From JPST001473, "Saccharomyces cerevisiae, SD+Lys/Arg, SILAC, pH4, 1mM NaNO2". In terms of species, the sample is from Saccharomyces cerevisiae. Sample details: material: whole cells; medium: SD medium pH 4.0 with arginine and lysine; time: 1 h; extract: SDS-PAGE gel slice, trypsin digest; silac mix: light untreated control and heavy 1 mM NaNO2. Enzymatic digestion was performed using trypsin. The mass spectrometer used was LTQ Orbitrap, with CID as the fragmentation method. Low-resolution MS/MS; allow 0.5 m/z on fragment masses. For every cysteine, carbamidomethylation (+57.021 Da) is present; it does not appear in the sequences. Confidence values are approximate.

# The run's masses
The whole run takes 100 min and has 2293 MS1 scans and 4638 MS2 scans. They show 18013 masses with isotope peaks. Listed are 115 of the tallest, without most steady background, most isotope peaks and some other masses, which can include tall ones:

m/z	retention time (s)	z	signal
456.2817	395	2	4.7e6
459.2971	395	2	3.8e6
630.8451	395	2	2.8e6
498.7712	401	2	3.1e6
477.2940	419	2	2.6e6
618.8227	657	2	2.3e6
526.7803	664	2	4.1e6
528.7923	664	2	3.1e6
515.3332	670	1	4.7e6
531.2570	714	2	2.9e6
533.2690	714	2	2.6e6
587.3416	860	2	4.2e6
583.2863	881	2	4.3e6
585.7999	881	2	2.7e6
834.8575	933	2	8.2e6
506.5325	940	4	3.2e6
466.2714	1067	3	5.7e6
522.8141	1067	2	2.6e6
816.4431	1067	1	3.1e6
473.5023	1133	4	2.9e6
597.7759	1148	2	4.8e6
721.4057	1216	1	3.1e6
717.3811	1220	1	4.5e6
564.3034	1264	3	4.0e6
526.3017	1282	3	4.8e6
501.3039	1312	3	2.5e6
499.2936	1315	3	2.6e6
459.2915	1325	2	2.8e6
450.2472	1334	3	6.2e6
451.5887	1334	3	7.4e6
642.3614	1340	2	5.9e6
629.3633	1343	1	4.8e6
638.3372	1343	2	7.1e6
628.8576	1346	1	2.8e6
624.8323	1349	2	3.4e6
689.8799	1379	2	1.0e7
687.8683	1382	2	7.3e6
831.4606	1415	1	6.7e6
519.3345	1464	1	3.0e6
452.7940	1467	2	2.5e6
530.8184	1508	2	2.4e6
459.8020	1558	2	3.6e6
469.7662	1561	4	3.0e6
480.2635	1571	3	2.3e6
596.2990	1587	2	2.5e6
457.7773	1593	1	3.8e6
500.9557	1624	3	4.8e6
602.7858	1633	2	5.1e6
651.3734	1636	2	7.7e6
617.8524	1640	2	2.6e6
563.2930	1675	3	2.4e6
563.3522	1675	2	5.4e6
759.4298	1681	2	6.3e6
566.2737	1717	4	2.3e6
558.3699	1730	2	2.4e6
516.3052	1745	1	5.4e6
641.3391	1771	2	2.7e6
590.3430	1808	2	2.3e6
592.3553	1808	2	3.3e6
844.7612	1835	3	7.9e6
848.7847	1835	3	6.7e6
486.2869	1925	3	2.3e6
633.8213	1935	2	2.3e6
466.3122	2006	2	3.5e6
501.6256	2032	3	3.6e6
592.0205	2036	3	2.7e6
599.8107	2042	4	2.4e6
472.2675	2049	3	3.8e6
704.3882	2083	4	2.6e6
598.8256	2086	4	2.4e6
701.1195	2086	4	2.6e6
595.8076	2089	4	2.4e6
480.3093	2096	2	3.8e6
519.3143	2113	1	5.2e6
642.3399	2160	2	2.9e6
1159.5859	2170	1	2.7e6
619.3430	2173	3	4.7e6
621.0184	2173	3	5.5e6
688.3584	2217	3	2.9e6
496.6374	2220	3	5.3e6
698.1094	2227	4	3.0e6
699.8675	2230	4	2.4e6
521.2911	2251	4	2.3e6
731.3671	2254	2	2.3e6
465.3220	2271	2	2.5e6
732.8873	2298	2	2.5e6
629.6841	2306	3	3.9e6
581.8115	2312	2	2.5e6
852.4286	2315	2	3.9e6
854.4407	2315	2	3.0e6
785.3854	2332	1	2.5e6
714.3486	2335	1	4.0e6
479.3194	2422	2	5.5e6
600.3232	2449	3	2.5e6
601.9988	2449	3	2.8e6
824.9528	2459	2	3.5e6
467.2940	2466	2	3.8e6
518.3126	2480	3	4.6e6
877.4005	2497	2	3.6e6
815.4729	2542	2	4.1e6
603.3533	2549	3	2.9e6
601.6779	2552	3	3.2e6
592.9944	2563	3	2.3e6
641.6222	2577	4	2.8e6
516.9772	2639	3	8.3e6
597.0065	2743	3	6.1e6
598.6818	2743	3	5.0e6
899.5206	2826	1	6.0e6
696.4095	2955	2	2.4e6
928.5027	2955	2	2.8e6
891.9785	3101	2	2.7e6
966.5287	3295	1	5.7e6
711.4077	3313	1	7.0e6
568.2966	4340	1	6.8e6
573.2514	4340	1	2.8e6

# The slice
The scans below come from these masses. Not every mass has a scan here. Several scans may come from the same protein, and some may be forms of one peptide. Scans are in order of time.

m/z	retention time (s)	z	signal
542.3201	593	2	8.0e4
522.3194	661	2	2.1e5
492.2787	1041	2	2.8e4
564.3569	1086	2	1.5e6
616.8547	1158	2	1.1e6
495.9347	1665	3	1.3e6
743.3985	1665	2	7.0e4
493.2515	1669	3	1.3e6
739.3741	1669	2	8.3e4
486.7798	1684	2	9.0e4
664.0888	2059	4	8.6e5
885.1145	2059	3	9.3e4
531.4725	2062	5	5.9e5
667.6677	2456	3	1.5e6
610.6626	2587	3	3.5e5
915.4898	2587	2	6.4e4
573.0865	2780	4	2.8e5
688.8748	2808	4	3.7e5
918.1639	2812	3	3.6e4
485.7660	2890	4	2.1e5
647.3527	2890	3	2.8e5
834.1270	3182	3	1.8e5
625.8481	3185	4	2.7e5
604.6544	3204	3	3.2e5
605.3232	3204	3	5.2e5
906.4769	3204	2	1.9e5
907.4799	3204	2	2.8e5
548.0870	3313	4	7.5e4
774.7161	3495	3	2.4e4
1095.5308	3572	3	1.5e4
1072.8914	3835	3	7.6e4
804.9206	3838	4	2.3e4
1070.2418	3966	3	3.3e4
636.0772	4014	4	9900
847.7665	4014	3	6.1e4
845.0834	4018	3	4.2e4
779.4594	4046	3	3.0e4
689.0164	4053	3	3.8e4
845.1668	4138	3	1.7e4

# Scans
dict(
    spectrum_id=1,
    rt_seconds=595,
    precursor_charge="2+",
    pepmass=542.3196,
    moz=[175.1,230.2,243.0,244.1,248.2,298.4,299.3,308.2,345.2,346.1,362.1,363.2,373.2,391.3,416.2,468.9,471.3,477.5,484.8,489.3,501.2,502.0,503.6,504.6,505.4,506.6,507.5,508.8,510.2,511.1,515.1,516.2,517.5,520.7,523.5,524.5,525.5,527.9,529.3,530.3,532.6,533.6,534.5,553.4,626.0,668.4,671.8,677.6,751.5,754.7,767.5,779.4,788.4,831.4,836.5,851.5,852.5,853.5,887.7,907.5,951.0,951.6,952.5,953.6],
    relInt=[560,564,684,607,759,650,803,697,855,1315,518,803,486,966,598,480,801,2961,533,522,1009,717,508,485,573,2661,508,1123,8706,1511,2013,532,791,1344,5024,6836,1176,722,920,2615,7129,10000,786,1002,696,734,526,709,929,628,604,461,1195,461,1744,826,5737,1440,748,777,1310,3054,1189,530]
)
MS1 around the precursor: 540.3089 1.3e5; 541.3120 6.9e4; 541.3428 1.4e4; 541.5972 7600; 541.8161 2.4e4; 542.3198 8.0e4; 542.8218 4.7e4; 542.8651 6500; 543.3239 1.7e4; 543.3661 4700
First choice: K[+4.0251]VTSM[+15.9949]TPAPK[+4.0251] [0.99]
Source protein: Large ribosomal subunit protein eL36A (RPL36A, P05745)
Fragment matches: y2-H2O = 230.2; y2 = 248.2; y4 = 416.2; y5 = 517.5; prec-H2O++ = 533.6; b6 = 668.4; y7 = 751.5; b8 = 836.5; y8 = 852.5; y8 13C = 853.5; y9 = 951.6; y9 13C = 952.5

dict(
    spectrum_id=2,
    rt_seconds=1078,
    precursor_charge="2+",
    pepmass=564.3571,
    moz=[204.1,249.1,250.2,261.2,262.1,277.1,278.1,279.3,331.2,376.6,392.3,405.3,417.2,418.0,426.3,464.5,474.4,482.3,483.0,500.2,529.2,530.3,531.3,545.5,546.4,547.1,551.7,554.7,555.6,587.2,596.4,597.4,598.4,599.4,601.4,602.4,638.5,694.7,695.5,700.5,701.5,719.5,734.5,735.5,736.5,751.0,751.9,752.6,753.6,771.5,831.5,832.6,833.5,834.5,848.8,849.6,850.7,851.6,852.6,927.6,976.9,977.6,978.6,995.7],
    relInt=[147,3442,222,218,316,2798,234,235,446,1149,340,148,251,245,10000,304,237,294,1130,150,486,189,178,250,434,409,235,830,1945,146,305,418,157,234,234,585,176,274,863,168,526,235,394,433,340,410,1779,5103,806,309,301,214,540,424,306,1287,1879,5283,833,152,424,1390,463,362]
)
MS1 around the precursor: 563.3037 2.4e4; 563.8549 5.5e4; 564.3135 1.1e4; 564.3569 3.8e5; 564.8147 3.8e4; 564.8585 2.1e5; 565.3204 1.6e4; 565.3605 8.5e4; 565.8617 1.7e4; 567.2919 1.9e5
First choice: ELGLLIITAGK [0.40]
Source protein: Acetylornithine aminotransferase, mitochondrial (ARG8, P18544), if the peptide is right
Fragment matches: y2 = 204.1; prec-H2O++ = 555.6; y6 = 602.4; b7-H2O = 734.5; b7 = 752.6; b7 13C = 753.6

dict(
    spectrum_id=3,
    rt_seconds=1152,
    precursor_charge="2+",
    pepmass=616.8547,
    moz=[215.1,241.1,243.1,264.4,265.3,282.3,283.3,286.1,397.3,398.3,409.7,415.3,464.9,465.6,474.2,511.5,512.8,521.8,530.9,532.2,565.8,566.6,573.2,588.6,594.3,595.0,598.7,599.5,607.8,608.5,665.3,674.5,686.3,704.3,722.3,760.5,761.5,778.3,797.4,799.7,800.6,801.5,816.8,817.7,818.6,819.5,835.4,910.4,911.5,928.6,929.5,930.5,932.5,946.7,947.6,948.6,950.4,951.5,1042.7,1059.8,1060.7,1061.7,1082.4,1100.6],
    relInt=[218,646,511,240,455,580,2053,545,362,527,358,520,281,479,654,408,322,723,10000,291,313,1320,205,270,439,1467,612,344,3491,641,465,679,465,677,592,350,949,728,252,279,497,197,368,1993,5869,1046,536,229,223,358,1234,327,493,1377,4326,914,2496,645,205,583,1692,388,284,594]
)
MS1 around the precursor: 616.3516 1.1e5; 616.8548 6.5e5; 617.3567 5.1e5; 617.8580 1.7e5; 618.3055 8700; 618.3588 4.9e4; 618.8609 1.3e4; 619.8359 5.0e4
First choice: TALEFAKSLPR [0.98]
Source protein: Inosine-5'-monophosphate dehydrogenase 3 (IMD3, P50095)
Fragment matches: b3 = 286.1; b4-H2O = 397.3; b4 = 415.3; y9++ = 530.9; y10++ = 566.6; prec-H2O++ = 607.8; b7 = 761.5; y7-H2O = 800.6; y7 = 818.6; y7 13C = 819.5; y8-H2O = 929.5; y8 = 947.6; y8 13C = 948.6; y9-H2O = 1042.7; y9 = 1060.7; y9 13C = 1061.7

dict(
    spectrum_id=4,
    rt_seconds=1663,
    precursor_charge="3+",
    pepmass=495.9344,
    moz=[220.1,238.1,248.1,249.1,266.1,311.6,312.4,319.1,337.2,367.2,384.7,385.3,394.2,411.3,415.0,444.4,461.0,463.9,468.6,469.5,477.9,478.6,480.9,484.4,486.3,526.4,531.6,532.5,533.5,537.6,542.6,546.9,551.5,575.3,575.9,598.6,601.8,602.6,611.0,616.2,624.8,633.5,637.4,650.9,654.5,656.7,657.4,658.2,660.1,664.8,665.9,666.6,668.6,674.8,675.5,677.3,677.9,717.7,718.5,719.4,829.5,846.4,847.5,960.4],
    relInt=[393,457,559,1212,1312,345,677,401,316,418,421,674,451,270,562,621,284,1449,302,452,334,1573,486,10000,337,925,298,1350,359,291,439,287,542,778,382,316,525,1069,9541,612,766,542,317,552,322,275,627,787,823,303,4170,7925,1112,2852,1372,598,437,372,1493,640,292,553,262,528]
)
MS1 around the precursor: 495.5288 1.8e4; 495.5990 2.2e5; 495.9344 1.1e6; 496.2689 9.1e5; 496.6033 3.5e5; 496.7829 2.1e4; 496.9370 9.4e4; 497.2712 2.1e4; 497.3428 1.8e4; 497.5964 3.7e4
First choice: HQAGK[+4.0251]NQWFFSK[+4.0251] [0.99]
Source protein: Large ribosomal subunit protein eL27A (RPL27A, P0C2H6) (or a close relative)
Fragment matches: b2-NH3 = 249.1; b2 = 266.1; b3 = 337.2; y3 = 385.3; b4 = 394.2; b8++ = 477.9; y7++ = 480.9; b5 = 526.4; y4 = 532.5; y4 13C = 533.5; y8++ = 546.9; b9++ = 551.5; y10++ = 611.0; y11-H2O++ = 665.9; b11++ = 668.6; y11++ = 674.8; y5 = 718.5; y5 13C = 719.4; y6 = 846.4; y6 13C = 847.5

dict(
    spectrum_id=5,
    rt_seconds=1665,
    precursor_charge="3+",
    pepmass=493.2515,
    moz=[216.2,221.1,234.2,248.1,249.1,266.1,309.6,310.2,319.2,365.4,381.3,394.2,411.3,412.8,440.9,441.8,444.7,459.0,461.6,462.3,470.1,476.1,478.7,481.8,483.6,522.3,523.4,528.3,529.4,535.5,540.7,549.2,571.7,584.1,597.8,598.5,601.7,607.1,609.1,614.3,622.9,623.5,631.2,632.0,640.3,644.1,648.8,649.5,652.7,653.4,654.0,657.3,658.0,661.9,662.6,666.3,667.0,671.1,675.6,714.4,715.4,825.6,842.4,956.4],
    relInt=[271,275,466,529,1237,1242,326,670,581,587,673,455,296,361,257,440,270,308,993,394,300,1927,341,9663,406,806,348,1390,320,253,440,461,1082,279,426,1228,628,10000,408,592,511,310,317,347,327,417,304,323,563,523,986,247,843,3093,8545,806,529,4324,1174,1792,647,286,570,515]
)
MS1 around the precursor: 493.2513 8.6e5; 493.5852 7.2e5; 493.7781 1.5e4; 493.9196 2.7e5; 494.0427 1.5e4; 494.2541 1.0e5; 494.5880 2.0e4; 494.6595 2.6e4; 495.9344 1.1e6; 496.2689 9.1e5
Compared with scan 4, this peptide measures about 8.05 Da lighter. Shared peaks include that scan's b2 and b4. Shifted by that mass, divided by the ion's charge: that scan's y10++ to 607.1, y11++ to 671.1.
First choice: HQAGKNQWFFSK [0.99]
Source protein: Large ribosomal subunit protein eL27A (RPL27A, P0C2H6) (or a close relative)
Fragment matches: y2-H2O = 216.2; y2 = 234.2; b2-H2O = 248.1; b2-NH3 = 249.1; b2 = 266.1; y3 = 381.3; b4 = 394.2; b8++ = 476.1; y7++ = 478.7; b5 = 522.3; b5 13C = 523.4; y4 = 528.3; y4 13C = 529.4; y9++ = 571.7; y10++ = 607.1; b10++ = 622.9; y11-H2O++ = 661.9; b11++ = 666.3; y11++ = 671.1; y5 = 714.4; y5 13C = 715.4; y6 = 842.4; y7 = 956.4

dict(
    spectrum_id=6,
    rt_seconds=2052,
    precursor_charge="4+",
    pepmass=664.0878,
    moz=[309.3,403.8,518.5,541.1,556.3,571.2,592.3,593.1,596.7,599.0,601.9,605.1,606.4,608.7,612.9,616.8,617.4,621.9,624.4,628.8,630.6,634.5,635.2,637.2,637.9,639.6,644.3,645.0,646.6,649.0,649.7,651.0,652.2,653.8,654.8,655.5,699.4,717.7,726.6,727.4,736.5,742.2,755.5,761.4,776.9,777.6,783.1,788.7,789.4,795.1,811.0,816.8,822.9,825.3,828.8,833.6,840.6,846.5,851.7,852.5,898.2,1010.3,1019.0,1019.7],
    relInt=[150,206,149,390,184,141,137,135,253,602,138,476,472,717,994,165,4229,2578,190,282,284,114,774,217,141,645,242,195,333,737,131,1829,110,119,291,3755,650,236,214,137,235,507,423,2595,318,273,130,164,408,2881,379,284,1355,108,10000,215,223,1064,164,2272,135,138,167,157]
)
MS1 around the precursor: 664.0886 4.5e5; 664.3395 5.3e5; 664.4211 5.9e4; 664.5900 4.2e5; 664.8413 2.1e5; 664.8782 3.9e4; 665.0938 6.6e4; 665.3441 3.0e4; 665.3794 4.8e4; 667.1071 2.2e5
First choice: VATTGEWDKLTQDKSFNDNSKIR [0.99]
Source protein: Pyruvate decarboxylase isozyme 1 (PDC1, P06169)
Fragment matches: y5 = 617.4; y12++ = 726.6; y19+++ = 761.4; y13++ = 776.9; y20+++ = 795.1; y21+++ = 828.8; y14++ = 833.6; y7 = 846.5; y22+++ = 852.5

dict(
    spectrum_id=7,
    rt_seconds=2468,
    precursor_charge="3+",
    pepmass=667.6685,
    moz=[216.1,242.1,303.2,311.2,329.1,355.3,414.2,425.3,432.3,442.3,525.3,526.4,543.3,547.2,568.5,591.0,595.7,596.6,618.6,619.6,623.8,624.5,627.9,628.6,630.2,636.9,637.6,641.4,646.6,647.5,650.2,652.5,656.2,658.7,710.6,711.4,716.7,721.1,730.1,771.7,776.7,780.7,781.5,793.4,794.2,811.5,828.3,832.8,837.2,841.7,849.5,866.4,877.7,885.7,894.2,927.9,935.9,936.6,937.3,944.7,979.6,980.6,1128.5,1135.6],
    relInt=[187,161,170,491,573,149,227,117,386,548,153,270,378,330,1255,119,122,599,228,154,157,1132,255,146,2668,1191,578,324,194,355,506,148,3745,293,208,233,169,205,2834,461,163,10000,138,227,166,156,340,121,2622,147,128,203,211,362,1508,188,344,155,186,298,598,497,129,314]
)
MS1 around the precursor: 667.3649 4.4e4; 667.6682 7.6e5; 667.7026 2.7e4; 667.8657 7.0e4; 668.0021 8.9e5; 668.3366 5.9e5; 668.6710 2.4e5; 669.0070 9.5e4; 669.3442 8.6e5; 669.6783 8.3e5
First choice: [+42.0106]-ATNITWHPNLTYDERK [0.99]
Source protein: Adenylyl-sulfate kinase (MET14, Q02196)
Fragment matches: b3-H2O = 311.2; b3 = 329.1; y3 = 432.3; b4 = 442.3; b5 = 543.3; y4 = 547.2; y9++ = 568.5; y10-H2O++ = 627.9; y15+++ = 630.2; y10++ = 636.9; b6-H2O = 711.4; y11++ = 730.1; y12++ = 780.7; y6-H2O = 793.4; y13++ = 837.2; b7 = 866.4; y14++ = 894.2; y15++ = 944.7; y9 = 1135.6

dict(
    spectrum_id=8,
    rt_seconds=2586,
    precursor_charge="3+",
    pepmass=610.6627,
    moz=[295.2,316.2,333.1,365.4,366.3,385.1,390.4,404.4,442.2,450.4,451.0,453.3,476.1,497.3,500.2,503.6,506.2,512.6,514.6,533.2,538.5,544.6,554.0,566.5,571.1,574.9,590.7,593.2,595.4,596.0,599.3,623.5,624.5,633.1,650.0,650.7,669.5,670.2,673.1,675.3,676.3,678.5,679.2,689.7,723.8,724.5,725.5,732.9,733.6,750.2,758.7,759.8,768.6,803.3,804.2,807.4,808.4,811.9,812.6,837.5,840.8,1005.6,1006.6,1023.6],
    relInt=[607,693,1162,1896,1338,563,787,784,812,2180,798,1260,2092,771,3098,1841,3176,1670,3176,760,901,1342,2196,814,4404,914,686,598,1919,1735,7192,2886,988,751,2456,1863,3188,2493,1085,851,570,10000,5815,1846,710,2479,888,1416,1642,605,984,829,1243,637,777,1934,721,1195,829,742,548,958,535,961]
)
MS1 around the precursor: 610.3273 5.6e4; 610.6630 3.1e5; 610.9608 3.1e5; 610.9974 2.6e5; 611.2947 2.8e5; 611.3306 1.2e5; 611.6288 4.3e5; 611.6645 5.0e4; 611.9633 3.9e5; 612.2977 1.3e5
First choice: K[+4.0251]QDGCTIWLTGLSASGK[+4.0251] [0.99]
Source protein: Adenylyl-sulfate kinase (MET14, Q02196)
Fragment matches: y3 = 295.2; b7++ = 404.4; y5 = 453.3; b8++ = 497.3; y10++ = 512.6; b9++ = 554.0; y6 = 566.5; b5 = 593.2; b10-H2O++ = 595.4; y7 = 623.5; y7 13C = 624.5; b11++ = 633.1; b12++ = 689.7; y8 = 724.5; y8 13C = 725.5; b13++ = 732.9; b14++ = 768.6; b7 = 807.4; b7 13C = 808.4; b15++ = 811.9; y9 = 837.5; y10 = 1023.6

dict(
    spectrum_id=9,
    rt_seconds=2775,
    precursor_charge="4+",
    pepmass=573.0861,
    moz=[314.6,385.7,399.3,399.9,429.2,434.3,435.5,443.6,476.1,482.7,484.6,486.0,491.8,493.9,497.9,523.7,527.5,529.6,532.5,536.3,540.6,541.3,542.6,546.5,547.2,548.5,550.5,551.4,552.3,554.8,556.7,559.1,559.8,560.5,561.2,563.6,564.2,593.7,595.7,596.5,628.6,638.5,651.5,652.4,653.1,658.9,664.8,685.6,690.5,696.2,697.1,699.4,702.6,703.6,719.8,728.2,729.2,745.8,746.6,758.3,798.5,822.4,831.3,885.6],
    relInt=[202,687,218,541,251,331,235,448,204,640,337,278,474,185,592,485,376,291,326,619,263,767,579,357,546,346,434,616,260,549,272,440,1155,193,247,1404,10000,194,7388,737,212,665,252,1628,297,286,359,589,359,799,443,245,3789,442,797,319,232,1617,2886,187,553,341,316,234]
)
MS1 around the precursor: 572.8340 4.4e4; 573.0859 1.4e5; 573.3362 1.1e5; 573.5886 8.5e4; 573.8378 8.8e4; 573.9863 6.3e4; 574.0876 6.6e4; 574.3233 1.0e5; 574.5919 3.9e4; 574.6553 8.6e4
First choice: not identified

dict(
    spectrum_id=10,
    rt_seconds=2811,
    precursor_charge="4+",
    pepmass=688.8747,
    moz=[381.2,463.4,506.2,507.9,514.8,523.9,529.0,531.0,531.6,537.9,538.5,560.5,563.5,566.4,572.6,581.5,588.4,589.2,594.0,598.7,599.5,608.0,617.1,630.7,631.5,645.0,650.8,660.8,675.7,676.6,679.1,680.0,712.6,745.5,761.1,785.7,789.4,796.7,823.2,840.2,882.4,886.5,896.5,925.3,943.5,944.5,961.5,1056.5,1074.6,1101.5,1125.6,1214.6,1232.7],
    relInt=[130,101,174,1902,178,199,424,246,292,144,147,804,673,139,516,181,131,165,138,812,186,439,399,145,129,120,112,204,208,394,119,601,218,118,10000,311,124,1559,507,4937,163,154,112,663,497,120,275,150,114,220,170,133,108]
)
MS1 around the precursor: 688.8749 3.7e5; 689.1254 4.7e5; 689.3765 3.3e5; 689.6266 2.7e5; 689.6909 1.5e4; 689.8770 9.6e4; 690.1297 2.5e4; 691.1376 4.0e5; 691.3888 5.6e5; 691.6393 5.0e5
First choice: EGVIKEFTGISAPYEAPKAPELHLR [0.99]
Source protein: Adenylyl-sulfate kinase (MET14, Q02196)
Fragment matches: y13+++ = 507.9; y9++ = 531.0; y15+++ = 560.5; b12-H2O++ = 608.0; y12++ = 712.6; y13++ = 761.1; y14++ = 796.7; y22+++ = 823.2; y15++ = 840.2; y17++ = 925.3; b9-H2O = 943.5; b9-H2O 13C = 944.5; b9 = 961.5

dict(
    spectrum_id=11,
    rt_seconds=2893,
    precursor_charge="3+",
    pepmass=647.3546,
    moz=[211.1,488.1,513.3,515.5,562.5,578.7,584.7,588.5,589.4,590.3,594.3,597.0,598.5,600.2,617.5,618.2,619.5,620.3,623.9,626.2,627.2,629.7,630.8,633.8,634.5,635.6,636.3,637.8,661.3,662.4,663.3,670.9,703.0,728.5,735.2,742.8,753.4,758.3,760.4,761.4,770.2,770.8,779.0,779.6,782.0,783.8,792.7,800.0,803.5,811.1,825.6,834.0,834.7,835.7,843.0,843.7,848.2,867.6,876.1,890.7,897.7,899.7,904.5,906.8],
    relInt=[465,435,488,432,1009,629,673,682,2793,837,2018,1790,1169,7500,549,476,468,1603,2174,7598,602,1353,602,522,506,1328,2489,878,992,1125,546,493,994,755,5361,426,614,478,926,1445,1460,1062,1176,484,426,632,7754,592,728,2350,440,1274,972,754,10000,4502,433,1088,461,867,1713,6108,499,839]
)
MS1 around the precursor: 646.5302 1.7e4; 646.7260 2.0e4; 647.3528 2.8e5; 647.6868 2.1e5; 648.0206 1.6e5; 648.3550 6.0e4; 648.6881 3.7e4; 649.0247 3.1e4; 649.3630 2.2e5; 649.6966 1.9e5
First choice: AALTDFERFQVM[+15.9949]VLRK [0.99]
Source protein: Large ribosomal subunit protein eL14A (RPL14A, P36105) (or a close relative)
Fragment matches: y4 = 515.5; y13+++ = 562.5; y9++ = 597.0; y14+++ = 600.2; y15+++ = 623.9; y10++ = 661.3; y5 = 662.4; y5 13C = 663.3; y11++ = 735.2; y6 = 761.4; y12++ = 792.7; y13-H2O++ = 834.0; y13++ = 843.0; b15++ = 897.7; y14++ = 899.7; b8 = 904.5

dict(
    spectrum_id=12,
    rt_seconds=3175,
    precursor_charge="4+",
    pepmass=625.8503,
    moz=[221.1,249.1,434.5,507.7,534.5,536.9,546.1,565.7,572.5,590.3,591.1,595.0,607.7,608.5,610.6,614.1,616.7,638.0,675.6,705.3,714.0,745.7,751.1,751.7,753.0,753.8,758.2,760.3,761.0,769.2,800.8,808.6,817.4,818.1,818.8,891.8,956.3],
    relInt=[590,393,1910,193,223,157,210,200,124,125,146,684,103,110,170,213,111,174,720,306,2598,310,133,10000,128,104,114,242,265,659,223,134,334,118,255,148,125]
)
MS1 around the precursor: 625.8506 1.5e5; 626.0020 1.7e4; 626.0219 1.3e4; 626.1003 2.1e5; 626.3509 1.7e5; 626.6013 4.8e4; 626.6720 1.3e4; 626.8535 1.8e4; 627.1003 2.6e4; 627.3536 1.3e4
First choice: TFIDLESSSPELKADLRPLQIK [0.99]
Source protein: Small ribosomal subunit protein eS7B (RPS7B, P48164)
Fragment matches: a2 = 221.1; b2 = 249.1; y7++ = 434.5; y18+++ = 675.6; b19+++ = 705.3; y19+++ = 714.0; y20+++ = 751.7; y13++ = 761.0; b15++ = 817.4

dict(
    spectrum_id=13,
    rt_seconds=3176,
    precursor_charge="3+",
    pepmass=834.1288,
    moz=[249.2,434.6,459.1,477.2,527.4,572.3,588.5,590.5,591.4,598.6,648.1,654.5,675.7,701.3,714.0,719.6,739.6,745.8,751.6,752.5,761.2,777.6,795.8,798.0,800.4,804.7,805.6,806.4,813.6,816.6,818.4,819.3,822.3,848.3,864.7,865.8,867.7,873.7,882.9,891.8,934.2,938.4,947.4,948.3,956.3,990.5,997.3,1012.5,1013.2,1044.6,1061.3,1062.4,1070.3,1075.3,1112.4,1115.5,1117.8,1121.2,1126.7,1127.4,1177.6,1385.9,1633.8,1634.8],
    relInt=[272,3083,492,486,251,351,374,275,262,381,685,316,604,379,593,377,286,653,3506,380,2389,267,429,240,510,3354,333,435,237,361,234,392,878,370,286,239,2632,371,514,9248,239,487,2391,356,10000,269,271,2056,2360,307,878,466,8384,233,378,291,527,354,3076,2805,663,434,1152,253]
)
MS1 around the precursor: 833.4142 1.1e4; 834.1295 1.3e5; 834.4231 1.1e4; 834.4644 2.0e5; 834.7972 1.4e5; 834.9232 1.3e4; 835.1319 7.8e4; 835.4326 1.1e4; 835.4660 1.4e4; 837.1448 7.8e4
The same neutral mass as scan 12, at another charge and at about the same time. Recurring here: scan 12's b2, y7++, y13++ and y20+++.
First choice: TFIDLESSSPELKADLRPLQIK [0.99]
Source protein: Small ribosomal subunit protein eS7B (RPS7B, P48164)
Fragment matches: b2 = 249.2; y7++ = 434.6; b4 = 477.2; y9++ = 527.4; b5-H2O = 572.3; b5 = 590.5; y11++ = 648.1; b6-H2O = 701.3; y20+++ = 751.6; y13++ = 761.2; y14++ = 804.7; b7 = 806.4; y15++ = 848.3; y7 = 867.7; y16++ = 891.8; y17-H2O++ or y17-NH3++ = 947.4; y17++ = 956.3; y18++ = 1012.5; y19-H2O++ = 1061.3; y19++ = 1070.3; b20++ = 1121.2; y20++ = 1126.7; b21++ = 1177.6; b15 = 1633.8; b15 13C = 1634.8

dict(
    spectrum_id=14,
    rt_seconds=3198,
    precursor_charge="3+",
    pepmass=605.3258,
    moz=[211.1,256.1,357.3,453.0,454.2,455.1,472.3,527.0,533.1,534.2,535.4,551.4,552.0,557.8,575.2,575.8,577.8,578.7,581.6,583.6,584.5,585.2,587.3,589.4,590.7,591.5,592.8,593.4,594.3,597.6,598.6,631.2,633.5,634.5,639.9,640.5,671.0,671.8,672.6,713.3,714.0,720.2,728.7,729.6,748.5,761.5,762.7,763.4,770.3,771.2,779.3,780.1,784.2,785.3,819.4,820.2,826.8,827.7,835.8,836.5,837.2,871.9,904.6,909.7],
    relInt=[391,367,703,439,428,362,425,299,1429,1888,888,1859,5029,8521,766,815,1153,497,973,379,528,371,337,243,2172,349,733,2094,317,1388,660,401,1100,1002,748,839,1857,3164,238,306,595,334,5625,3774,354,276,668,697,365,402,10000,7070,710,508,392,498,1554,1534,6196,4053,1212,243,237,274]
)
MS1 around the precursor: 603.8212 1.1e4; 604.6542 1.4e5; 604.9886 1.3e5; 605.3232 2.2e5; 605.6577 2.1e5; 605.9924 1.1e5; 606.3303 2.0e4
First choice: AALTDFERFQVM[+15.9949]VLR picked at isotope +2 [0.95]
Source protein: Large ribosomal subunit protein eL14A (RPL14A, P36105) (or a close relative)
Fragment matches: b3 = 256.1; b4 = 357.3; b5 = 472.3; y8++ = 533.1; y4 = 534.2; y4 13C = 535.4; b10++ = 590.7; y9++ = 597.6; y5 = 633.5; b11++ = 639.9; y10++ = 671.0; y11++ = 728.7; b7 = 748.5; y6 = 761.5; y12++ = 779.3; b14++ = 819.4; y13-H2O++ or y13-NH3++ = 826.8; y13++ = 835.8; b8 = 904.6

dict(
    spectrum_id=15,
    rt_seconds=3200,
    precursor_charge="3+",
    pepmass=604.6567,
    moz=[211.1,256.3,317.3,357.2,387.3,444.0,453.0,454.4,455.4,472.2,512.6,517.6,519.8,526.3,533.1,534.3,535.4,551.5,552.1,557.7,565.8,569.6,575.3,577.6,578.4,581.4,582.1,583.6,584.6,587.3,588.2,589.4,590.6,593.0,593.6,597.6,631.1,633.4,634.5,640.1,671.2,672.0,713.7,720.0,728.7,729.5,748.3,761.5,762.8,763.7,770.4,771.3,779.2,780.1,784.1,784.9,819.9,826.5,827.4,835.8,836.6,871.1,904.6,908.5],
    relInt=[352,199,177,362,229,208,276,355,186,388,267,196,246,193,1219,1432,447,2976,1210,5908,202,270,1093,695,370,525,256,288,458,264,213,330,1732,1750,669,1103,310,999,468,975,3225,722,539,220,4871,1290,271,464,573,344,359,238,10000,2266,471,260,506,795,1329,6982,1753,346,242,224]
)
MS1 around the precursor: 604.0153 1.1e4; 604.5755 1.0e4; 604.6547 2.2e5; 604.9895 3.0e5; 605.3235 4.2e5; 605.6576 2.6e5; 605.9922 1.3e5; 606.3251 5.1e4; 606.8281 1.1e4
Against scan 11, the neutral mass is about 128.09 Da lighter. Shared peaks include scan 11's b8. Moved by the same mass, divided by the ion's charge: scan 11's y4 to 387.3 (y3 here), y5 to 534.3 (y4 here), y6 to 633.4 (y5 here), y9++ to 533.1 (y8++ here), y10++ to 597.6 (y9++ here).
First choice: AALTDFERFQVM[+15.9949]VLR [0.99]
Source protein: Large ribosomal subunit protein eL14A (RPL14A, P36105) (or a close relative)
Fragment matches: b3 = 256.3; b4 = 357.2; y3 = 387.3; b5 = 472.2; y8++ = 533.1; y4 = 534.3; y4 13C = 535.4; y13+++ = 557.7; b10++ = 590.6; y9++ = 597.6; y5 = 633.4; y5 13C = 634.5; b11++ = 640.1; y10++ = 671.2; y11++ = 728.7; b7 = 748.3; y6 = 761.5; y12++ = 779.2; y13++ = 835.8; y14++ = 871.1; b8 = 904.6; y7 = 908.5

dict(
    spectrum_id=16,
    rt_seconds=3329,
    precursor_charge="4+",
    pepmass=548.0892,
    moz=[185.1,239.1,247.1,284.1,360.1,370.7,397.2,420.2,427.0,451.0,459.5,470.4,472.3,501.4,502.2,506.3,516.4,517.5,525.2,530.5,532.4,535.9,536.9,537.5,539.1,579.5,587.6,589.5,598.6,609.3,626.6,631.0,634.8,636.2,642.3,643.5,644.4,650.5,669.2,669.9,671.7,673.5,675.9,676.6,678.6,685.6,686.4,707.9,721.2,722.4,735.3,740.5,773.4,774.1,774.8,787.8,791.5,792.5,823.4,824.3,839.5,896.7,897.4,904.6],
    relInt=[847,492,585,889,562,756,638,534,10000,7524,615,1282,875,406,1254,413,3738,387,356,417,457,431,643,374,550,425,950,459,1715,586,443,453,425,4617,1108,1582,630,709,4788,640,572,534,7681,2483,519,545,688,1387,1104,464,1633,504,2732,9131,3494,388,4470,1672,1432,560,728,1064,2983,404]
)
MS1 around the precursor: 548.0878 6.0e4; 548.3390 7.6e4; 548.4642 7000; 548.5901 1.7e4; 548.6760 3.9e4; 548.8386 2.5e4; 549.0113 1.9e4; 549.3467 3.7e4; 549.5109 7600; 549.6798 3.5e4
First choice: ALVLFVPVPALSAYHK[+4.0251]VQTK[+4.0251] [0.90]
Source protein: Small ribosomal subunit protein eS7B (RPS7B, P48164)
Fragment matches: b2 = 185.1; b3 = 284.1; b4 = 397.2; y12+++ = 451.0; y14+++ = 516.4; y17+++ = 636.2; b6 = 643.5; b6 13C = 644.4; y18+++ = 669.2; y12++ = 675.9; b14++ = 721.2; b7 = 740.5; y14++ = 774.1; y15++ = 823.4; b8 = 839.5; b17-H2O++ = 896.7; y16++ = 897.4

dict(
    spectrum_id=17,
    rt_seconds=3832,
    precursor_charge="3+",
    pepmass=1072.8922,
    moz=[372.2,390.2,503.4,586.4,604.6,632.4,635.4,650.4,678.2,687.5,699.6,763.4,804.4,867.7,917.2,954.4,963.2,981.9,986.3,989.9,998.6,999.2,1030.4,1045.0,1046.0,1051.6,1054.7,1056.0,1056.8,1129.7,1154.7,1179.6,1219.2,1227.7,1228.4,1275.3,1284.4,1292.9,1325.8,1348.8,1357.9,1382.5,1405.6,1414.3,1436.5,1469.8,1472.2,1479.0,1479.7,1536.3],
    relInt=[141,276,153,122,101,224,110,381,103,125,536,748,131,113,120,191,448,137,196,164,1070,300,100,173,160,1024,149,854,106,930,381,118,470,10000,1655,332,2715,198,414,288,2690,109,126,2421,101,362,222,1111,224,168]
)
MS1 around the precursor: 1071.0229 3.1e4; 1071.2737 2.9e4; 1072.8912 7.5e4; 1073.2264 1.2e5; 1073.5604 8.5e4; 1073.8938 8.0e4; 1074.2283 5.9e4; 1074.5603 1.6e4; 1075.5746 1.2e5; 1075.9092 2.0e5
First choice: M[+15.9949]IEIM[+15.9949]LPVFDAPQNLVEQAKLTAATNAKQ [0.99]
Source protein: Pyruvate decarboxylase isozyme 1 (PDC1, P06169)
Fragment matches: b3 = 390.2; y6 = 632.4; b5 = 650.4; b6 = 763.4; y18++ = 963.2; y19++ = 998.6; y20++ = 1056.0; y21++ = 1129.7; y23++ = 1227.7; y24-H2O++ = 1275.3; y24++ or b23-H2O++ = 1284.4; y25-H2O++ = 1348.8; y25++ = 1357.9; y26++ = 1414.3; y27-H2O++ = 1469.8; b27++ = 1472.2; y27++ = 1479.0

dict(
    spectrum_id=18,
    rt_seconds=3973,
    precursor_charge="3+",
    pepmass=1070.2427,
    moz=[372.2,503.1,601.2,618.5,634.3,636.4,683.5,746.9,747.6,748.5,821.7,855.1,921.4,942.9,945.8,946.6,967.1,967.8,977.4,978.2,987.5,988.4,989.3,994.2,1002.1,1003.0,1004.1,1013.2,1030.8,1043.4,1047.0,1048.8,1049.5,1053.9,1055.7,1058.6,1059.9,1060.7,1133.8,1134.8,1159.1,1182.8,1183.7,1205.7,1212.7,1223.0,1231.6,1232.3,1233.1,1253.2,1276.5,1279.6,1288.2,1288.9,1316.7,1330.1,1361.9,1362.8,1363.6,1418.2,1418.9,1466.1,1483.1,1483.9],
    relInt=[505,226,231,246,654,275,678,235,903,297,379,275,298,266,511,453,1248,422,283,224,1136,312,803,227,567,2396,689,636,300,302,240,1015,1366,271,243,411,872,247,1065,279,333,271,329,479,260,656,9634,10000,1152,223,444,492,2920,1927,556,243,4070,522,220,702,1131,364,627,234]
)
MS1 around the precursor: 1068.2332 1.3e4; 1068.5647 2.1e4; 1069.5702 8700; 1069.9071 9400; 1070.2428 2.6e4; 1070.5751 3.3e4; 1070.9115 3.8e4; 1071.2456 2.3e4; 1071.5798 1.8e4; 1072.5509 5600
First choice: MIEIM[+15.9949]LPVFDAPQNLVEQAK[+4.0251]LTAATNAK[+4.0251]Q [0.80]; M[+15.9949]IEIMLPVFDAPQNLVEQAK[+4.0251]LTAATNAK[+4.0251]Q [0.15]
Localization is not certain.
Source protein: Pyruvate decarboxylase isozyme 1 (PDC1, P06169)
Fragment matches, taking the likeliest candidate: b5 = 634.3; y6 = 636.4; b6 = 747.6; b6 13C = 748.5; y9 = 921.4; y18++ = 967.1; y27+++ = 989.3; y19++ = 1003.0; y20++ = 1059.9; y21++ = 1133.8; b10 = 1205.7; y23++ = 1231.6; b11 = 1276.5; y24++ = 1288.2; y25++ = 1361.9

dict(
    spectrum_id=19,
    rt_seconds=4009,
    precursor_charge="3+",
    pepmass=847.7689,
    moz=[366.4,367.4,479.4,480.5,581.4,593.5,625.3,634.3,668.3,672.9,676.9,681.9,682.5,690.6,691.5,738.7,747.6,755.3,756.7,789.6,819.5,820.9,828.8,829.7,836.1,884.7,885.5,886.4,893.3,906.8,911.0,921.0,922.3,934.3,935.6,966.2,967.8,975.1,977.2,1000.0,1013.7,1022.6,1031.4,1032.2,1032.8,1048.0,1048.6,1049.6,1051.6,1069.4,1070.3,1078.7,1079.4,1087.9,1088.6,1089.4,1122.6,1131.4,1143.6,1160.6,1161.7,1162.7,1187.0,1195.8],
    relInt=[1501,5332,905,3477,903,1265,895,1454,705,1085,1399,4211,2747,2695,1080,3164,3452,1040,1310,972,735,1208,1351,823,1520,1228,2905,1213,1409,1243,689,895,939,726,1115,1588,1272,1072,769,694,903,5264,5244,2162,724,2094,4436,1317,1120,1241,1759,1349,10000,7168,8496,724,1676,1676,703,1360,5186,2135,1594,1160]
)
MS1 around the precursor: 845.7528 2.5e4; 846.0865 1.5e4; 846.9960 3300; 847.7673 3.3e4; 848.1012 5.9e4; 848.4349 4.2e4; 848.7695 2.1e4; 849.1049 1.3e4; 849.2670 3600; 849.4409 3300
First choice: TDQK[+4.0251]TVEECATIIYEYLISEK[+4.0251] [0.99]
Source protein: Adenylyl-sulfate kinase (MET14, Q02196)
Fragment matches: y3 = 367.4; y4 = 480.5; y9++ = 581.4; y5 = 593.5; b11-H2O++ = 625.3; b11++ = 634.3; b12-H2O++ = 681.9; b13-H2O++ = 738.7; b13++ = 747.6; b15-H2O++ = 884.7; y7 = 885.5; y7 13C = 886.4; b8 = 935.6; b16-H2O++ = 966.2; b16++ = 975.1; b17-H2O++ = 1022.6; b17++ = 1031.4; y8 = 1048.6; y8 13C = 1049.6; b18++ = 1087.9; y9-H2O = 1143.6; y9 = 1161.7; y9 13C = 1162.7

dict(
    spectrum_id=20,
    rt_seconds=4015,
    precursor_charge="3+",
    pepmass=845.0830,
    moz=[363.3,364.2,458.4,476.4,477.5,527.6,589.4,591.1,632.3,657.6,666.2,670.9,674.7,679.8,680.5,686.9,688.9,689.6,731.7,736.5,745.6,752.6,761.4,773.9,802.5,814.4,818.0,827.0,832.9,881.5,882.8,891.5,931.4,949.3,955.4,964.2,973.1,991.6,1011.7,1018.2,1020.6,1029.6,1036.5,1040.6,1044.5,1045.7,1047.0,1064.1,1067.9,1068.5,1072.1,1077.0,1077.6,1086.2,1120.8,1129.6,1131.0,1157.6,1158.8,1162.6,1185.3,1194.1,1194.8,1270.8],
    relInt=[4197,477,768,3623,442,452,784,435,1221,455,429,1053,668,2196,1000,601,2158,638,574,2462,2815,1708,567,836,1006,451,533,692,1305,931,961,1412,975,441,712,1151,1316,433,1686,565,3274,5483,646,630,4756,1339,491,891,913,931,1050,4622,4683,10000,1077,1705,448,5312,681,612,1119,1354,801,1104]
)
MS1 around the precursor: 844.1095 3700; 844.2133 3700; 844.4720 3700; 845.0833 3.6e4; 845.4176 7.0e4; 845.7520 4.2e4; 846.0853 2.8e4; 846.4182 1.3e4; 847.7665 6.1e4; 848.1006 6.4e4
First choice: TDQKTVEECATIIYEYLISEK [0.99]
Source protein: Adenylyl-sulfate kinase (MET14, Q02196)
Fragment matches: y3 = 363.3; y3 13C = 364.2; y4-H2O = 458.4; y4 = 476.4; y4 13C = 477.5; y5 = 589.4; b11++ = 632.3; b12-H2O++ = 679.8; b12++ = 688.9; b13-H2O++ = 736.5; b13++ = 745.6; y6 = 752.6; b7 = 802.5; b14-H2O++ = 818.0; b14++ = 827.0; y7 = 881.5; b15-H2O++ = 882.8; b15++ = 891.5; b8 or y15++ = 931.4; b16-H2O++ = 964.2; b16++ = 973.1; b17-H2O++ = 1020.6; b17++ = 1029.6; y8 = 1044.5; y8 13C = 1045.7; b18++ = 1086.2; b19-H2O++ = 1120.8; b19++ = 1129.6; y9 = 1157.6; b10 = 1162.6; b20-H2O++ = 1185.3; b20++ = 1194.1; y10 = 1270.8

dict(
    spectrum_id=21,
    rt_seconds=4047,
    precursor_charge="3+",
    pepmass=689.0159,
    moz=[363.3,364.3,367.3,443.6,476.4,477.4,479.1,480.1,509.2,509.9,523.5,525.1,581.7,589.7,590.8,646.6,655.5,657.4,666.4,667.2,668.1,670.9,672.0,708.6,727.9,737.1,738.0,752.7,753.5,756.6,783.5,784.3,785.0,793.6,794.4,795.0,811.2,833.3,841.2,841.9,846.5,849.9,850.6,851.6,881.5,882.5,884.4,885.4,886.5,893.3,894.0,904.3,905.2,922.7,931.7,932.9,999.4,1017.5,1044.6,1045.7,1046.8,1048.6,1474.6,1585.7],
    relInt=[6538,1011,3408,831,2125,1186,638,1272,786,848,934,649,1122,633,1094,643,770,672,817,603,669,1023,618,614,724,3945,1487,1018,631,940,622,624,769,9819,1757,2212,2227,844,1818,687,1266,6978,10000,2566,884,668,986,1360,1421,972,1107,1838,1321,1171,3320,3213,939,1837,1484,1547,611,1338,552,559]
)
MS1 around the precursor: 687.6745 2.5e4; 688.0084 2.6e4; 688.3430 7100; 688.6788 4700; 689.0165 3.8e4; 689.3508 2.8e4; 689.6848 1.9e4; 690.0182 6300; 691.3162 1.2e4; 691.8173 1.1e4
Against scan 19, the neutral mass is about 476.26 Da lighter. Recurring here: that scan's y3, y4, y7 and y8. Shifted by that mass, divided by the ion's charge: that scan's b13++ to 509.2 (b9++ here), b16++ to 737.1 (b12++ here), b17++ to 793.6 (b13++ here), b18++ to 849.9 (b14++ here).
First choice: TVEECATIIYEYLISEK[+4.0251] [0.90]
Source protein: Adenylyl-sulfate kinase (MET14, Q02196)
Fragment matches: y3 = 367.3; b8-H2O++ or y7++ = 443.6; y4 = 480.1; b9++ = 509.2; y8++ = 525.1; y9++ or b10-H2O++ = 581.7; b10++ = 590.8; b11++ = 655.5; b12-H2O++ = 727.9; b12++ = 737.1; y6 = 756.6; b13-H2O++ = 784.3; b13++ = 793.6; y13-H2O++ = 795.0; b14++ = 849.9; b15-H2O++ = 884.4; y7 = 885.4; b15++ = 893.3; b8 = 904.3; b8 13C = 905.2; b9-H2O = 999.4; b9 = 1017.5; y8 = 1048.6; b13 = 1585.7

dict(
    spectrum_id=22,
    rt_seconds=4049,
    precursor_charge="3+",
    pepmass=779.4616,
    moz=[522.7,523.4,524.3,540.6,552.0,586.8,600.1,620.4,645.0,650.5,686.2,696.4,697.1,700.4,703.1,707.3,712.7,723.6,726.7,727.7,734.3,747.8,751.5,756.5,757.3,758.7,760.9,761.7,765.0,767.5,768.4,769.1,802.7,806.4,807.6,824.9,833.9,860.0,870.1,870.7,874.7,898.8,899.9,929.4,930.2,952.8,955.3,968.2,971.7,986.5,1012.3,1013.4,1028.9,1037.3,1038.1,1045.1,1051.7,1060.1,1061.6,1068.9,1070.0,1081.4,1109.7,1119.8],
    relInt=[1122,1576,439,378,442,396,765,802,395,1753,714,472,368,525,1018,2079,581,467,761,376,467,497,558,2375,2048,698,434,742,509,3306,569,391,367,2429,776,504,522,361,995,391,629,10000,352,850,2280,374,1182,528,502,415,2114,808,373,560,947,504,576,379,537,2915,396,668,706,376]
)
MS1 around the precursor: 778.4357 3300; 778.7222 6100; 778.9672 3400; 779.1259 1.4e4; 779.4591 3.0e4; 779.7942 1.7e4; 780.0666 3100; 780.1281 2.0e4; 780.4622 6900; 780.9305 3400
First choice: QAINLGQVVLTPLTFALPRGAR picked at isotope +1 [0.98]
Source protein: Large ribosomal subunit protein eL14A (RPL14A, P36105) (or a close relative)
Fragment matches: b5-NH3 = 523.4; b5-NH3 13C = 524.3; y12++ = 650.5; b7-H2O or y13++ = 707.3; y14++ = 756.5; b8-H2O or y15++ = 806.4; y16++ = 870.1; y17++ = 898.8; b18-H2O++ = 930.2; y18++ = 955.3; y19++ = 1012.3; y20++ = 1068.9

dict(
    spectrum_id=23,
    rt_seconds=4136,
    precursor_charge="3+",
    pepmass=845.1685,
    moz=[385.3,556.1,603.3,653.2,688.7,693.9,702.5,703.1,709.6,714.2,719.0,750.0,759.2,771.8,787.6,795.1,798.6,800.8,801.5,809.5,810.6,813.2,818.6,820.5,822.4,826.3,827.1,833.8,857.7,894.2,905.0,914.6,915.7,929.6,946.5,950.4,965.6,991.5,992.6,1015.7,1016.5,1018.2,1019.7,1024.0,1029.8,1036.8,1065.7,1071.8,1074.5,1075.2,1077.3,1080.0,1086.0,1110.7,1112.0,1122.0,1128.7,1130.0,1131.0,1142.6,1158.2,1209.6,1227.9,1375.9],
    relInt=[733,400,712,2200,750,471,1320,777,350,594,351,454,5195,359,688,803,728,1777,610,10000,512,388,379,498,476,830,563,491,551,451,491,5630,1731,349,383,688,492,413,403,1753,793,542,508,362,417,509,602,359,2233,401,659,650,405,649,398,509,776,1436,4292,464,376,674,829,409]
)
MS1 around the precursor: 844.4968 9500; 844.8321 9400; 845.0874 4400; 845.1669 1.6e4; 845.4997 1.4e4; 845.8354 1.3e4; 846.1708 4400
First choice: AGVPRQAINLGQVVLTPLTFALPR picked at isotope +2 [0.85]
Source protein: Large ribosomal subunit protein eL14A (RPL14A, P36105) (or a close relative)
Fragment matches: y3 = 385.3; b13++ = 653.2; b14++ = 702.5; b15++ = 759.2; b16-H2O++ = 800.8; b16++ = 809.5; y15++ = 813.2; y8 = 914.6; y8 13C = 915.7; y9 = 1015.7; y9 13C = 1016.5; b21++ = 1074.5; y10-H2O = 1110.7; y10 = 1128.7; b22++ = 1131.0; y11 = 1227.9

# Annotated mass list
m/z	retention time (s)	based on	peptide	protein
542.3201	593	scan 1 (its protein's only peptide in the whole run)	K[+4.0251]VTSM[+15.9949]TPAPK[+4.0251]	RPL36A (rests on one peptide)
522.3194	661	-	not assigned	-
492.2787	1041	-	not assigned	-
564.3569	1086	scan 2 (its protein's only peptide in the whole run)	ELGLLIITAGK (only a guess)	ARG8, if the peptide is right (rests on one peptide)
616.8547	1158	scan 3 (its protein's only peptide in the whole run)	TALEFAKSLPR	IMD3 (rests on one peptide)
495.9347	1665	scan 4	HQAGK[+4.0251]NQWFFSK[+4.0251]	RPL27A (or a close relative)
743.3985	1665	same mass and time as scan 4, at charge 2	HQAGK[+4.0251]NQWFFSK[+4.0251]	RPL27A (or a close relative)
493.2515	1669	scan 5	HQAGKNQWFFSK	RPL27A (or a close relative)
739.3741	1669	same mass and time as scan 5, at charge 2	HQAGKNQWFFSK	RPL27A (or a close relative)
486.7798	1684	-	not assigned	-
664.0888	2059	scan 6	VATTGEWDKLTQDKSFNDNSKIR	PDC1
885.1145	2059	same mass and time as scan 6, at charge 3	VATTGEWDKLTQDKSFNDNSKIR	PDC1
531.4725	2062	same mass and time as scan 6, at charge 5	VATTGEWDKLTQDKSFNDNSKIR	PDC1
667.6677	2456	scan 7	[+42.0106]-ATNITWHPNLTYDERK	MET14
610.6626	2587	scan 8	K[+4.0251]QDGCTIWLTGLSASGK[+4.0251]	MET14
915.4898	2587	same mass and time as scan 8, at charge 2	K[+4.0251]QDGCTIWLTGLSASGK[+4.0251]	MET14
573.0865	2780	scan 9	not assigned	-
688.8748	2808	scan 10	EGVIKEFTGISAPYEAPKAPELHLR	MET14
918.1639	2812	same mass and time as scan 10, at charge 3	EGVIKEFTGISAPYEAPKAPELHLR	MET14
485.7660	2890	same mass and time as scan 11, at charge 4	AALTDFERFQVM[+15.9949]VLRK	RPL14A (or a close relative)
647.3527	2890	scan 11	AALTDFERFQVM[+15.9949]VLRK	RPL14A (or a close relative)
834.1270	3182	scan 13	TFIDLESSSPELKADLRPLQIK	RPS7B
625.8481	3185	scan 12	TFIDLESSSPELKADLRPLQIK	RPS7B
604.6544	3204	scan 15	AALTDFERFQVM[+15.9949]VLR	RPL14A (or a close relative)
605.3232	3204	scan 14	AALTDFERFQVM[+15.9949]VLR picked at isotope +2	RPL14A (or a close relative)
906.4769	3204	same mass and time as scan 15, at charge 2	AALTDFERFQVM[+15.9949]VLR	RPL14A (or a close relative)
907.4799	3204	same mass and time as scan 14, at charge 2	AALTDFERFQVM[+15.9949]VLR picked at isotope +2	RPL14A (or a close relative)
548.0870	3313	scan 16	ALVLFVPVPALSAYHK[+4.0251]VQTK[+4.0251]	RPS7B
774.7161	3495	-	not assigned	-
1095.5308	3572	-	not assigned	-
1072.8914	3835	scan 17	M[+15.9949]IEIM[+15.9949]LPVFDAPQNLVEQAKLTAATNAKQ	PDC1
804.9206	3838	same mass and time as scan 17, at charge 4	M[+15.9949]IEIM[+15.9949]LPVFDAPQNLVEQAKLTAATNAKQ	PDC1
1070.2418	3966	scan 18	MIEIM[+15.9949]LPVFDAPQNLVEQAK[+4.0251]LTAATNAK[+4.0251]Q (site uncertain)	PDC1
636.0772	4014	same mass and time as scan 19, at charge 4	TDQK[+4.0251]TVEECATIIYEYLISEK[+4.0251]	MET14
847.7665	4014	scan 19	TDQK[+4.0251]TVEECATIIYEYLISEK[+4.0251]	MET14
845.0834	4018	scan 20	TDQKTVEECATIIYEYLISEK	MET14
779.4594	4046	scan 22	QAINLGQVVLTPLTFALPRGAR picked at isotope +1	RPL14A (or a close relative)
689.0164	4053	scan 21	TVEECATIIYEYLISEK[+4.0251]	MET14
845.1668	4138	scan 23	AGVPRQAINLGQVVLTPLTFALPR picked at isotope +2	RPL14A (or a close relative)

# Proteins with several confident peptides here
- Scans 6, 17 and 18: 2 peptides of Pyruvate decarboxylase isozyme 1 (PDC1, P06169). These scans cover residues 512-563 of its 563 residues.
- Scans 7, 8, 10, 19, 20 and 21: 5 peptides of Adenylyl-sulfate kinase (MET14, Q02196). These scans cover residues 2-17, 21-37 and 151-196 of its 202 residues.
- Scans 11, 14, 15, 22 and 23: 4 peptides of Large ribosomal subunit protein eL14A (RPL14A, P36105). These scans cover residues 51-77 and 110-125 of its 138 residues. Each could also come from a close relative.
- Scans 12, 13 and 16: 2 peptides of Small ribosomal subunit protein eS7B (RPS7B, P48164). These scans cover residues 23-44 and 57-76 of its 190 residues.